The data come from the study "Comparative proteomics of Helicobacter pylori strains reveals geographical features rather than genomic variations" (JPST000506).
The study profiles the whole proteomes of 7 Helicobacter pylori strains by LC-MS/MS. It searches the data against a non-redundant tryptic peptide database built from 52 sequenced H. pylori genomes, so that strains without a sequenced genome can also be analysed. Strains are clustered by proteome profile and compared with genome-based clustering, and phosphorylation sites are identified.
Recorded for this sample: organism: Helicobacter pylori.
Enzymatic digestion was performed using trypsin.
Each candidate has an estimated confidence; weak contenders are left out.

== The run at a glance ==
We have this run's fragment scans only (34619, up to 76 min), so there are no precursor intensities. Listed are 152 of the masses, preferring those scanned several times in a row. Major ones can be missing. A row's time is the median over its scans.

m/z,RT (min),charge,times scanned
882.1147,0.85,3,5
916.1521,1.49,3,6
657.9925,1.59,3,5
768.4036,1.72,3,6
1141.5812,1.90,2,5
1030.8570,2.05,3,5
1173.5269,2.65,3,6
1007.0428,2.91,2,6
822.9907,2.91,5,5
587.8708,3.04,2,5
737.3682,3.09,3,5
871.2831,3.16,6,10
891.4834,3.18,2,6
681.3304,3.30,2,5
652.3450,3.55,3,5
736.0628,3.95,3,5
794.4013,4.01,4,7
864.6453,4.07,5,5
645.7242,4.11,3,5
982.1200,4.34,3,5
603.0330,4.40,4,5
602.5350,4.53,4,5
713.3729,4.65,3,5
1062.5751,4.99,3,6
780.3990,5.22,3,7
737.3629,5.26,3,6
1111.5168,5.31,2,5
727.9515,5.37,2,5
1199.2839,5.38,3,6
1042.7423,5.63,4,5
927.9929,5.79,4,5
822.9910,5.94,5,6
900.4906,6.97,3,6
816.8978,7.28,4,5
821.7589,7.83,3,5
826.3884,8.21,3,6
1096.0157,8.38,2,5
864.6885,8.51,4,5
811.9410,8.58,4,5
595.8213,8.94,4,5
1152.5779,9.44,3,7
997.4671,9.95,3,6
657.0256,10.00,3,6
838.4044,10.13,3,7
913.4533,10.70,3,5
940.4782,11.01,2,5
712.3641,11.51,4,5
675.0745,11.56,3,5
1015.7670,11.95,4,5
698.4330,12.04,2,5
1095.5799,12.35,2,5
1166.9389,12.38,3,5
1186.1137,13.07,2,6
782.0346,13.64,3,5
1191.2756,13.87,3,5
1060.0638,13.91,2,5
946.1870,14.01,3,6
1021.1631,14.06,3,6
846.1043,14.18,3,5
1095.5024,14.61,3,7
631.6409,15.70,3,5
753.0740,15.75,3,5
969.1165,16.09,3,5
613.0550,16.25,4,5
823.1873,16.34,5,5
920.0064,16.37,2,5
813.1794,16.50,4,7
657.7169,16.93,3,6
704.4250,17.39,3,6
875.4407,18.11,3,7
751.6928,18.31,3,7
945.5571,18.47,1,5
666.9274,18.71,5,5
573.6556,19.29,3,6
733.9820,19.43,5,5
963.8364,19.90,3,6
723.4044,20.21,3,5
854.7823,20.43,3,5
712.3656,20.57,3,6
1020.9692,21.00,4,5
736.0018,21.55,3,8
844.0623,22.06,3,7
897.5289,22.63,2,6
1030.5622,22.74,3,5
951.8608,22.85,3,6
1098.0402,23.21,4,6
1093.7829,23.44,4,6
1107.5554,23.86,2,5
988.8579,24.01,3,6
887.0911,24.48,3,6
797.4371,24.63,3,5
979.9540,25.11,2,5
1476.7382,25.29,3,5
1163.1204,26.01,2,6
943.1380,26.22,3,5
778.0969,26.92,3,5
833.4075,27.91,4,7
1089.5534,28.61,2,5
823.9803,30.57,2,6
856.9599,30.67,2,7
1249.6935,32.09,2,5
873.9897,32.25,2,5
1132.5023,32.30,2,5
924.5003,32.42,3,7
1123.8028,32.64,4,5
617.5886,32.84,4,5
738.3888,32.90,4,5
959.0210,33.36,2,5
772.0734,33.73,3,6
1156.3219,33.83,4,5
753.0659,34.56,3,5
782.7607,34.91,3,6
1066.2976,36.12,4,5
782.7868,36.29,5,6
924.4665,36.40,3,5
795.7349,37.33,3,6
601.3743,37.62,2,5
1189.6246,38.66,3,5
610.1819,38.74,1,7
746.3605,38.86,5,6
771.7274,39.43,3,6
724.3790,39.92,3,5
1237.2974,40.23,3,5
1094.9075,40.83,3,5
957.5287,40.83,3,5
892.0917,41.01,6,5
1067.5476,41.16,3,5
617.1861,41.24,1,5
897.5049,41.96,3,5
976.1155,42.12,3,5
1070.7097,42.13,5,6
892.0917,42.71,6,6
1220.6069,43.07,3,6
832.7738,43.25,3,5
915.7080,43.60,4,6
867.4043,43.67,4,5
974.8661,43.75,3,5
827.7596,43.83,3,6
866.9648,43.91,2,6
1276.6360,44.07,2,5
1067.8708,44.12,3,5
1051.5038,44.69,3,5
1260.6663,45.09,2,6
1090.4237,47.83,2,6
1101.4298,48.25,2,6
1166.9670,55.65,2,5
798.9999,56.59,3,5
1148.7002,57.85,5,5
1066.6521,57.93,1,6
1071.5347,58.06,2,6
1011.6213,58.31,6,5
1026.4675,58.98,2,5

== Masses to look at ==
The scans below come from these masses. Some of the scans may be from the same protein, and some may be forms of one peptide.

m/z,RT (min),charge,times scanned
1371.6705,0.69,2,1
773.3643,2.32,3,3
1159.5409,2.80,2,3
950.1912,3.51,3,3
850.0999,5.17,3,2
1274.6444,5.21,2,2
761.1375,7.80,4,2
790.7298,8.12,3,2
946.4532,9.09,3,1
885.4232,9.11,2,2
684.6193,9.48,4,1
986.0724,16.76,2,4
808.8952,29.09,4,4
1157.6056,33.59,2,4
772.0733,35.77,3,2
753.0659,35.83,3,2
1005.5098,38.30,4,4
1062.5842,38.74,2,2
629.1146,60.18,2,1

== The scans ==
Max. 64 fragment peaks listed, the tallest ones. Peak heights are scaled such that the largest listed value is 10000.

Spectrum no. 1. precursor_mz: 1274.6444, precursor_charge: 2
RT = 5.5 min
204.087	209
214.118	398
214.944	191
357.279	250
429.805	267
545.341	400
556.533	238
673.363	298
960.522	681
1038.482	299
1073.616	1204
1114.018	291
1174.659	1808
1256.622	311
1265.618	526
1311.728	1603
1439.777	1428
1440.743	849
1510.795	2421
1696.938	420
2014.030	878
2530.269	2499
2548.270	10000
Best match: NVSAYSTESVAQHTLAC[Carbamidomethyl]ALSLLGR
Conf.: 0.90
Fragment assignments:
m/z 545.341: y5
m/z 960.522: y9
m/z 1073.616: y10
m/z 1174.659: y11
m/z 1311.728: y12
m/z 1439.777: y13
m/z 1510.795: y14
m/z 1696.938: y16
m/z 2014.030: y19
m/z 214.118: b2
m/z 1038.482: b10
m/z 1265.618: parent-H2O++
m/z 2548.270: parent

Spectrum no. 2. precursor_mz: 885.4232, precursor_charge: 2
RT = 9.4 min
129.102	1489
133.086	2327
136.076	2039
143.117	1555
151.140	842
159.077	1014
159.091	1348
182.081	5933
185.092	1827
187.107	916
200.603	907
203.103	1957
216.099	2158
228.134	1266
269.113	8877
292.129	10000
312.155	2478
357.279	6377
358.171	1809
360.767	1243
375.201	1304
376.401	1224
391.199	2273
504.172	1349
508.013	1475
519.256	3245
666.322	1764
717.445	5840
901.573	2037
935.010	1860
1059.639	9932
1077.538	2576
Best match: SGFVQFLTNTFSTASY
Conf.: 0.90
Fragment assignments:
m/z 182.081: y1
m/z 269.113: y2
m/z 292.129: b3
m/z 391.199: b4
m/z 519.256: b5
m/z 666.322: b6
m/z 1077.538: b10-H2O
m/z 159.077: internal AS
m/z 216.099: internal TN
m/z 228.134: internal VQ
m/z 375.201: internal FVQ
m/z 136.076: Imm-Y

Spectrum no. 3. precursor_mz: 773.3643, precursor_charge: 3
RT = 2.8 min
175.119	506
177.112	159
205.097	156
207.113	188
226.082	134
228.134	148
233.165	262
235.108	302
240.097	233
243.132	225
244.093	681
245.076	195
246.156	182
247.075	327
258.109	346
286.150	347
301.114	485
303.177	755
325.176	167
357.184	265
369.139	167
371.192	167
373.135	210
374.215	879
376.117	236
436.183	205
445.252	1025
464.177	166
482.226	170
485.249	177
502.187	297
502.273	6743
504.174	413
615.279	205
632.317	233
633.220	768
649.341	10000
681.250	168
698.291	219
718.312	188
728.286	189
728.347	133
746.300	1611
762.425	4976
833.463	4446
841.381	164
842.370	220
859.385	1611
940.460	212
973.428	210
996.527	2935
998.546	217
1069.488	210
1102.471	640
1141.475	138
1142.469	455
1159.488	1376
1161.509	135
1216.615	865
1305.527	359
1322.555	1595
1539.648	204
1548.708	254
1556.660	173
Best match: MDEQELINEGYYAIFGAAGAR
Conf.: 0.99
Fragment assignments:
m/z 175.119: y1
m/z 246.156: y2
m/z 303.177: y3
m/z 374.215: y4
m/z 445.252: y5
m/z 502.273: y6
m/z 649.341: y7
m/z 325.176: y7++
m/z 762.425: y8
m/z 833.463: y9
m/z 996.527: y10
m/z 1216.615: y12
m/z 247.075: b2
m/z 376.117: b3
m/z 504.174: b4
m/z 633.220: b5
m/z 746.300: b6
m/z 859.385: b7
m/z 973.428: b8
m/z 1102.471: b9
m/z 1159.488: b10
m/z 1322.555: b11
m/z 1556.660: b13
m/z 286.150: y3-NH3
m/z 357.184: y4-NH3
m/z 485.249: y6-NH3
m/z 632.317: y7-NH3
m/z 728.286: b6-H2O
m/z 841.381: b7-H2O
m/z 1141.475: b10-H2O
m/z 1142.469: b10-NH3
m/z 1305.527: b11-NH3
m/z 718.312: a6
m/z 205.097: internal FG
m/z 207.113: internal YA-CO
m/z 226.082: internal NE-H2O
m/z 228.134: internal IN
m/z 235.108: internal YA
m/z 240.097: internal EQ-H2O
m/z 243.132: internal EL
m/z 244.093: internal NE
m/z 245.076: internal DE
m/z 258.109: internal EQ
m/z 301.114: internal NEG
m/z 371.192: internal QEL
m/z 373.135: internal DEQ
m/z 464.177: internal NEGY

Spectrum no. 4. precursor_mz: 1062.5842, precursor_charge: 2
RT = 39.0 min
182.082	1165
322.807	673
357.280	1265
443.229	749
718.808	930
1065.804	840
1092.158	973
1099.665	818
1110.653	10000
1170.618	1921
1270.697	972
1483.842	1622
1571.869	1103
Best match: GIIESLDLLRPIYSLTSAY
Conf.: 0.60
Fragment assignments:
m/z 182.082: y1
m/z 1170.618: y10
m/z 1110.653: b10
m/z 1483.842: b13

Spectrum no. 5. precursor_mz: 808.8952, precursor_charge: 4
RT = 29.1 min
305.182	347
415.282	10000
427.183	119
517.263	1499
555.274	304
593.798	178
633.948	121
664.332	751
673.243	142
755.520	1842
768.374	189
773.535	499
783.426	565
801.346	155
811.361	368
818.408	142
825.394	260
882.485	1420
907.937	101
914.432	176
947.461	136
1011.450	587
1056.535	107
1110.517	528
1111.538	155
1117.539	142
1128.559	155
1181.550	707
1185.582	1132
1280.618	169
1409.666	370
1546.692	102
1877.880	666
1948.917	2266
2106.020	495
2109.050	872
Best match: TLLKPDDVMDGVASMIHEVGIEAM[Oxidation]FPDGTK
Conf.: 0.99
Fragment assignments:
m/z 305.182: y3
m/z 517.263: y5
m/z 664.332: y6
m/z 811.361: y7
m/z 1011.450: y9
m/z 1181.550: y11
m/z 1280.618: y12
m/z 1409.666: y13
m/z 1877.880: y17
m/z 1948.917: y18
m/z 1110.517: y21++
m/z 783.426: b7
m/z 882.485: b8
m/z 1128.559: b10
m/z 1185.582: b11
m/z 2109.050: b20
m/z 818.408: y8-CH4SO
m/z 1111.538: b10-NH3
m/z 427.183: internal PDDV

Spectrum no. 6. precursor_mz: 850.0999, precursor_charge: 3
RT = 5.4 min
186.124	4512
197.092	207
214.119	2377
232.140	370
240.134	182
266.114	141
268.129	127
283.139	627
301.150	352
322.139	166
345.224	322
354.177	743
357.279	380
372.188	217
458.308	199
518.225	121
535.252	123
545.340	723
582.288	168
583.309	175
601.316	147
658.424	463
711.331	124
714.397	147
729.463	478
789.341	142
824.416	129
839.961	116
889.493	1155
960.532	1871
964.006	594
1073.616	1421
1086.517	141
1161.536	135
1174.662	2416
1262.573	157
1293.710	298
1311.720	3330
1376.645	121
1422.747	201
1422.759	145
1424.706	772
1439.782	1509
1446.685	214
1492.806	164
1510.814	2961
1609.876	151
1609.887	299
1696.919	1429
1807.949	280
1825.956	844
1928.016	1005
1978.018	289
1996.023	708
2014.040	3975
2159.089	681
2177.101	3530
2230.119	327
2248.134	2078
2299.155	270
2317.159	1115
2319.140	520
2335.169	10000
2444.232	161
Same neutral mass as scan 1, in a different charge state and at about the same time. Recurring here: scan 1's y9, y10, y11, y12, y13, y14, y16 and y19.
Best match: NVSAYSTESVAQHTLAC[Carbamidomethyl]ALSLLGR
Conf.: 0.99
Fragment assignments:
m/z 232.140: y2
m/z 345.224: y3
m/z 458.308: y4
m/z 545.340: y5
m/z 658.424: y6
m/z 729.463: y7
m/z 889.493: y8
m/z 960.532: y9
m/z 1073.616: y10
m/z 1174.662: y11
m/z 1311.720: y12
m/z 1439.782: y13
m/z 1510.814: y14
m/z 1609.887: y15
m/z 1696.919: y16
m/z 1825.956: y17
m/z 964.006: y18++
m/z 2014.040: y19
m/z 2177.101: y20
m/z 2248.134: y21
m/z 2335.169: y22
m/z 214.119: b2
m/z 301.150: b3
m/z 372.188: b4
m/z 535.252: b5
m/z 2317.159: b22
m/z 1293.710: y12-H2O
m/z 1422.747: y13-NH3
m/z 1492.806: y14-H2O
m/z 839.961: y16-H2O++
m/z 1807.949: y17-H2O
m/z 1996.023: y19-H2O
m/z 2159.089: y20-H2O
m/z 2230.119: y21-H2O
m/z 197.092: b2-NH3
m/z 283.139: b3-H2O
m/z 354.177: b4-H2O
m/z 518.225: b5-NH3
m/z 2299.155: b22-H2O
m/z 186.124: a2
m/z 322.139: internal SAY

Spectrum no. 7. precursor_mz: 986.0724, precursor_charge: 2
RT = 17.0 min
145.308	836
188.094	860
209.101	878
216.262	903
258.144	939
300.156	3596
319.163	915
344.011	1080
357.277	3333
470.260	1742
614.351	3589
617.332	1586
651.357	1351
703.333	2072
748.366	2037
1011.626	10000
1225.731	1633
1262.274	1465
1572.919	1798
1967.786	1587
Best match: DALVAFMLVGVLKPVVGDK
Conf.: 0.90
Fragment assignments:
m/z 319.163: y3
m/z 614.351: y6
m/z 1011.626: y10
m/z 1572.919: y15
m/z 300.156: b3
m/z 470.260: b5
m/z 617.332: b6
m/z 748.366: b7

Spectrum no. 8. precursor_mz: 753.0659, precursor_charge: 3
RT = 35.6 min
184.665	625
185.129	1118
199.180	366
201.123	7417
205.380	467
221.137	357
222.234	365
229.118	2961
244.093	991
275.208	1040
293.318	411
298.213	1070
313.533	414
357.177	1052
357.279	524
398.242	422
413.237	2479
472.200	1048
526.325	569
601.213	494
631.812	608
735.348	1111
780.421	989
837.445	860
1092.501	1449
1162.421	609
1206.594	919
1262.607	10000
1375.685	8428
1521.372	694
Best match: DLQDIIAILGLDELSEEDKK
Conf.: 0.90
Fragment assignments:
m/z 275.208: y2
m/z 735.348: y6
m/z 1092.501: y9
m/z 1262.607: y11
m/z 631.812: y11++
m/z 1375.685: y12
m/z 780.421: y14++
m/z 229.118: b2
m/z 357.177: b3
m/z 472.200: b4
m/z 201.123: a2
m/z 185.129: internal IA
m/z 244.093: internal QD
m/z 298.213: internal IIA
m/z 413.237: internal DIIA

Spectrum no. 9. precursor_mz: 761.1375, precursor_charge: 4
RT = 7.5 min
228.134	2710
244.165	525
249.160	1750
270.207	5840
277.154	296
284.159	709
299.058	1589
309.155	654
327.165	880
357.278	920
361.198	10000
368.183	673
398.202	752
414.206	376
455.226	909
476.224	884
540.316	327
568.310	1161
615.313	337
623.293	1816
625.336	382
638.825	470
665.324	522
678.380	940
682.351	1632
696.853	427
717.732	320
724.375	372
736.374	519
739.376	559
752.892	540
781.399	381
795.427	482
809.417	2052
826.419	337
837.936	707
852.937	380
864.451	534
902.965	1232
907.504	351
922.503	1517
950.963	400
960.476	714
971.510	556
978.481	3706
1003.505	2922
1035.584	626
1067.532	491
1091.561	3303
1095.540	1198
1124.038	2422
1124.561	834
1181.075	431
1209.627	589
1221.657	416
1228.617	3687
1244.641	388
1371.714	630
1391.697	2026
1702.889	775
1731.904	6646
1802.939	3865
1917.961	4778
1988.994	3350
Best match: NIPTQAGLGGGSADAGGLLYHLNQIFDWR
Conf.: 0.99
Fragment assignments:
m/z 361.198: y2
m/z 476.224: y3
m/z 623.293: y4
m/z 736.374: y5
m/z 864.451: y6
m/z 978.481: y7
m/z 1091.561: y8
m/z 1228.617: y9
m/z 1391.697: y10
m/z 752.892: y11++
m/z 809.417: y12++
m/z 837.936: y13++
m/z 1731.904: y14
m/z 1802.939: y15
m/z 1917.961: y16
m/z 1988.994: y17
m/z 1095.540: y20++
m/z 1124.038: y21++
m/z 1244.641: y24++
m/z 228.134: b2
m/z 625.336: b6
m/z 682.351: b7
m/z 795.427: b8
m/z 1124.561: b13
m/z 960.476: y7-H2O
m/z 950.963: y16-NH3++
m/z 665.324: b7-NH3
m/z 249.160: internal LY-CO
m/z 277.154: internal LY
m/z 309.155: internal PTQ-H2O
m/z 327.165: internal PTQ
m/z 398.202: internal PTQA
m/z 455.226: internal PTQAG
m/z 568.310: internal PTQAGL

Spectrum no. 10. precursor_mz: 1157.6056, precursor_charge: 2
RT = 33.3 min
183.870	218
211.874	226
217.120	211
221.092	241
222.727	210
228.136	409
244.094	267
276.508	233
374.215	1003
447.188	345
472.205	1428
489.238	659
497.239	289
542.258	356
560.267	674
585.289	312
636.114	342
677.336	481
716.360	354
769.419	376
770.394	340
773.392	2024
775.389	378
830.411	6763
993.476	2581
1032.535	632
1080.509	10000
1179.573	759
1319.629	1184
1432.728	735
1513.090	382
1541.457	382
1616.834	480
Best match: no peptide assigned

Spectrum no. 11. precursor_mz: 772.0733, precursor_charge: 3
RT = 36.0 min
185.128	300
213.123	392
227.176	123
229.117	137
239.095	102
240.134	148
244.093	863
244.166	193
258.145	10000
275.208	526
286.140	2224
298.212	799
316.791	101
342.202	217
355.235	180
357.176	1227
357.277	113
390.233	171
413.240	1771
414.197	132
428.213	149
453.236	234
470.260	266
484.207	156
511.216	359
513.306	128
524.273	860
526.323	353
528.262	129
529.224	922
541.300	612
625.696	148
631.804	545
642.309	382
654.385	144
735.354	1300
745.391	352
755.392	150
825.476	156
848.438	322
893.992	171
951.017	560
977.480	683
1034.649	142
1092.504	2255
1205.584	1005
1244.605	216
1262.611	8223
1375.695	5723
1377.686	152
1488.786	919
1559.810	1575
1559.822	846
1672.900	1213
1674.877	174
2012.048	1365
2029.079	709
Best match: [Carbamidomethyl]-DLQDIIAILGLDELSEEDKK
Conf.: 0.35
Lower-ranked matches: D[Carbamidomethyl]LQDIIAILGLDELSEEDKK 0.30
Fragment assignments for the first candidate:
m/z 275.208: y2
m/z 390.233: y3
m/z 735.354: y6
m/z 848.438: y7
m/z 977.480: y8
m/z 1092.504: y9
m/z 1205.584: y10
m/z 1262.611: y11
m/z 631.804: y11++
m/z 1375.695: y12
m/z 1488.786: y13
m/z 1559.822: y14
m/z 1672.900: y15
m/z 951.017: y17++
m/z 2029.079: y18
m/z 286.140: b2
m/z 414.197: b3
m/z 529.224: b4
m/z 642.309: b5
m/z 755.392: b6
m/z 1244.605: y11-H2O
m/z 2012.048: y18-NH3
m/z 511.216: b4-H2O
m/z 258.145: a2
m/z 185.128: internal IA
m/z 227.176: internal II
m/z 229.117: internal DI
m/z 244.093: internal QD
m/z 298.212: internal IIA
m/z 342.202: internal DII
m/z 355.235: internal AILG
m/z 357.176: internal LQD
m/z 413.240: internal DIIA
m/z 470.260: internal LQDI

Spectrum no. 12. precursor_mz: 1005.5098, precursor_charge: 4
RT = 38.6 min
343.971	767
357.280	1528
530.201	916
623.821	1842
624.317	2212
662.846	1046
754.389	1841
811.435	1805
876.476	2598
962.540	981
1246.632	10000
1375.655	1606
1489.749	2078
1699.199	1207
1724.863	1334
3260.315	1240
Best match: KLEC[Carbamidomethyl]AHISALEATTLLGTMLGGYNVEPLIM[Oxidation]GLESQDK
Conf.: 0.60
Fragment assignments:
m/z 1246.632: y11
m/z 623.821: y11++
m/z 1375.655: y12
m/z 876.476: b16++
m/z 754.389: b14-H2O++
m/z 624.317: y11++ isotope

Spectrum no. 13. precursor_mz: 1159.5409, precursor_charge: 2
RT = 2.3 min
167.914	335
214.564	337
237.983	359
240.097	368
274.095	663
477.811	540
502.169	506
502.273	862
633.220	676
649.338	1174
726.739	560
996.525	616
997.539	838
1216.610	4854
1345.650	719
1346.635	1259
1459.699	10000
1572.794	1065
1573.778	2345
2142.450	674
The same neutral mass as scan 3, at another charge. The peaks in common include that scan's b5, y6, y7, y10 and y12.
Best match: MDEQELINEGYYAIFGAAGAR
Conf.: 0.90
Fragment assignments:
m/z 502.273: y6
m/z 649.338: y7
m/z 996.525: y10
m/z 1216.610: y12
m/z 1345.650: y13
m/z 1459.699: y14
m/z 1572.794: y15
m/z 633.220: b5

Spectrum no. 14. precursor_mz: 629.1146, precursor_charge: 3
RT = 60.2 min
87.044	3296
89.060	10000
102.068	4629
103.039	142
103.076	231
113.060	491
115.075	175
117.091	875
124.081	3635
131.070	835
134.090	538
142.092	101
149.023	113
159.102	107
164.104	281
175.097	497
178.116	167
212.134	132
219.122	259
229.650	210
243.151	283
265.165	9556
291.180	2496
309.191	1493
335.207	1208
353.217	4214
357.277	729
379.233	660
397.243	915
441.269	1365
Best match: no peptide assigned

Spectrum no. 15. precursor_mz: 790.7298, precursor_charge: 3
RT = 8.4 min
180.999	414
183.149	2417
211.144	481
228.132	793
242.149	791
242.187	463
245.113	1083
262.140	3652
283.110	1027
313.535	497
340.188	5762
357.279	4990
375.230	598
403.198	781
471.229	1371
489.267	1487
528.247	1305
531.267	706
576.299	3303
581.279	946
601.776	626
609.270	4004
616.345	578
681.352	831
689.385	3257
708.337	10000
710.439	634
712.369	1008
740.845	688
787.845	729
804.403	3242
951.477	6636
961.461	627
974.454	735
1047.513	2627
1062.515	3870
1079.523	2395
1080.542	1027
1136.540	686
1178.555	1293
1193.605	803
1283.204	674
Best match: M[Oxidation]YQGIVPIEMLQFDISNLKD
Conf.: 0.99
Fragment assignments:
m/z 262.140: y2
m/z 489.267: y4
m/z 576.299: y5
m/z 689.385: y6
m/z 804.403: y7
m/z 951.477: y8
m/z 609.270: b5
m/z 708.337: b6
m/z 1047.513: b9
m/z 1178.555: b10
m/z 245.113: y2-NH3
m/z 1062.515: y9-NH3
m/z 531.267: y9-H2O++
m/z 283.110: a2
m/z 183.149: internal PI-CO
m/z 211.144: internal PI
m/z 228.132: internal NL
m/z 242.149: internal LQ
m/z 242.187: internal LK
m/z 340.188: internal PIE
m/z 471.229: internal PIEM
m/z 712.369: internal PIEMLQ

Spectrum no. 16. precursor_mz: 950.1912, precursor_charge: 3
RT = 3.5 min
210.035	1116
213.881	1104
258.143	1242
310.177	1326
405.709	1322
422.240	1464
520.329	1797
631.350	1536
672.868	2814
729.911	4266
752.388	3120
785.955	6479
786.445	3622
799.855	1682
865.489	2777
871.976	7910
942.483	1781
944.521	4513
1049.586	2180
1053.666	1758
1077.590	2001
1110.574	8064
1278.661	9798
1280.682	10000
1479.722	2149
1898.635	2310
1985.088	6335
Best match: KGIQDLERLYQLLGDLQISQNLYK
Conf.: 0.90
Fragment assignments:
m/z 310.177: y2
m/z 752.388: y6
m/z 865.489: y7
m/z 1278.661: y11
m/z 672.868: b11++
m/z 785.955: b13++
m/z 871.976: b15++
m/z 944.521: parent-NH3+++

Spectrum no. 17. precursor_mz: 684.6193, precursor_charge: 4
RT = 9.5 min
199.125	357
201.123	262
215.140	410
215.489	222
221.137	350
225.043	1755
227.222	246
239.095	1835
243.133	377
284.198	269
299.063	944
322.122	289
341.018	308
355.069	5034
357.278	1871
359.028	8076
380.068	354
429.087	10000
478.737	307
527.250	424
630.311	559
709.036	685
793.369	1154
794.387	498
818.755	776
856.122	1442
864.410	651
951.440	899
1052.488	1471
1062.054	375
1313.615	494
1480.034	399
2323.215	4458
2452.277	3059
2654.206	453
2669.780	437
Best match: GIIESLDLLRPIYSLTSAYGH[Carbamidomethyl]FGR
Conf.: 0.35
Fragment assignments:
m/z 630.311: y5
m/z 793.369: y6
m/z 864.410: y7
m/z 951.440: y8
m/z 1052.488: y9
m/z 1062.054: y18++
m/z 2323.215: y20
m/z 2452.277: y21
m/z 284.198: b3

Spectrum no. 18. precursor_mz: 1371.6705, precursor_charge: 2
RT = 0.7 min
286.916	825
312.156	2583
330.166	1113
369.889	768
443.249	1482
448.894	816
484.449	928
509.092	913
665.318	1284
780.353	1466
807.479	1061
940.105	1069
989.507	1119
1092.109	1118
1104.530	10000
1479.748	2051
Best match: DTLIYPYSFYVYLPVQN[Deamidated]GENFAK
Conf.: 0.90
Fragment assignments:
m/z 665.318: y6
m/z 780.353: y7
m/z 1104.530: y10
m/z 1479.748: y13
m/z 330.166: b3
m/z 443.249: b4
m/z 312.156: b3-H2O

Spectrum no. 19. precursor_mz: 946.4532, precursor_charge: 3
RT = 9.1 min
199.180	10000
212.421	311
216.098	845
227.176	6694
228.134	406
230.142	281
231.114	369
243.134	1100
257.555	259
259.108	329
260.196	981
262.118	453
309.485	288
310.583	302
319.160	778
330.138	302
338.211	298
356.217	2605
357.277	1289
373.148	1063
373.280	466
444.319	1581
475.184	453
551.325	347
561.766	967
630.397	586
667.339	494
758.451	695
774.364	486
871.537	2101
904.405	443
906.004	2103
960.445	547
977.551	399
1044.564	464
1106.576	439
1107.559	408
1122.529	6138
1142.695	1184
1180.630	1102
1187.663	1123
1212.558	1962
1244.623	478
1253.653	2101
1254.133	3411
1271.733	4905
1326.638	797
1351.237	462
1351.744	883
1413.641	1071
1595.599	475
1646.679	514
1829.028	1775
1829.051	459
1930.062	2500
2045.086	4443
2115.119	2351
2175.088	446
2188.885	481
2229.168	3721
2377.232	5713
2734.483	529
Best match: no confident match

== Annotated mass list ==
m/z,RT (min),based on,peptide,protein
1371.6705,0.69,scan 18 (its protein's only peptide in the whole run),DTLIYPYSFYVYLPVQN[Deamidated]GENFAK,Succinyldiaminopimelate transaminase (A0A7K1P1V2) (rests on one peptide)
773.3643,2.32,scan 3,MDEQELINEGYYAIFGAAGAR,acnB
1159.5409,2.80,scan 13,MDEQELINEGYYAIFGAAGAR,acnB
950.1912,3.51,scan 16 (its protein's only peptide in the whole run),KGIQDLERLYQLLGDLQISQNLYK,hisS (rests on one peptide)
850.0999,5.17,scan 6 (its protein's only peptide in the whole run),NVSAYSTESVAQHTLAC[Carbamidomethyl]ALSLLGR,Hydroxyacid dehydrogenase (A0AB36S3N4) (rests on one peptide)
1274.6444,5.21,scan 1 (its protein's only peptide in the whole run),NVSAYSTESVAQHTLAC[Carbamidomethyl]ALSLLGR,Hydroxyacid dehydrogenase (A0AB36S3N4) (rests on one peptide)
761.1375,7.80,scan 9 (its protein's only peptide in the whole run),NIPTQAGLGGGSADAGGLLYHLNQIFDWR,4-(cytidine 5'-diphospho)-2-C-methyl-D-erythritol kinase (A0A7K1NZP8) (rests on one peptide)
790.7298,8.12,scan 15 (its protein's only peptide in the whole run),M[Oxidation]YQGIVPIEMLQFDISNLKD,Lipoprotein (A0AAX0RI29) (rests on one peptide)
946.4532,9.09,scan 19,unassigned,-
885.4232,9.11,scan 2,SGFVQFLTNTFSTASY,a variant or close relative of cagA
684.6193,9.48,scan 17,GIIESLDLLRPIYSLTSAYGH[Carbamidomethyl]FGR (only a guess),"metK, if the peptide is right"
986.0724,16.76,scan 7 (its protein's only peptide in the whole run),DALVAFMLVGVLKPVVGDK,a variant or close relative of D-3-phosphoglycerate dehydrogenase (A0A1Q9G2Z5) (rests on one peptide)
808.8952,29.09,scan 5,TLLKPDDVMDGVASMIHEVGIEAM[Oxidation]FPDGTK,ureA
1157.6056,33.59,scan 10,unassigned,-
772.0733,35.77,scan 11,[Carbamidomethyl]-DLQDIIAILGLDELSEEDKK (only a guess),"atpD, if the peptide is right"
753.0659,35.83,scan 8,DLQDIIAILGLDELSEEDKK,atpD
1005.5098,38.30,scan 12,KLEC[Carbamidomethyl]AHISALEATTLLGTMLGGYNVEPLIM[Oxidation]GLESQDK (uncertain),"a variant or close relative of acnB, if the peptide is right"
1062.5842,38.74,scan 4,GIIESLDLLRPIYSLTSAY (uncertain),"metK, if the peptide is right"
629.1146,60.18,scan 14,unassigned,-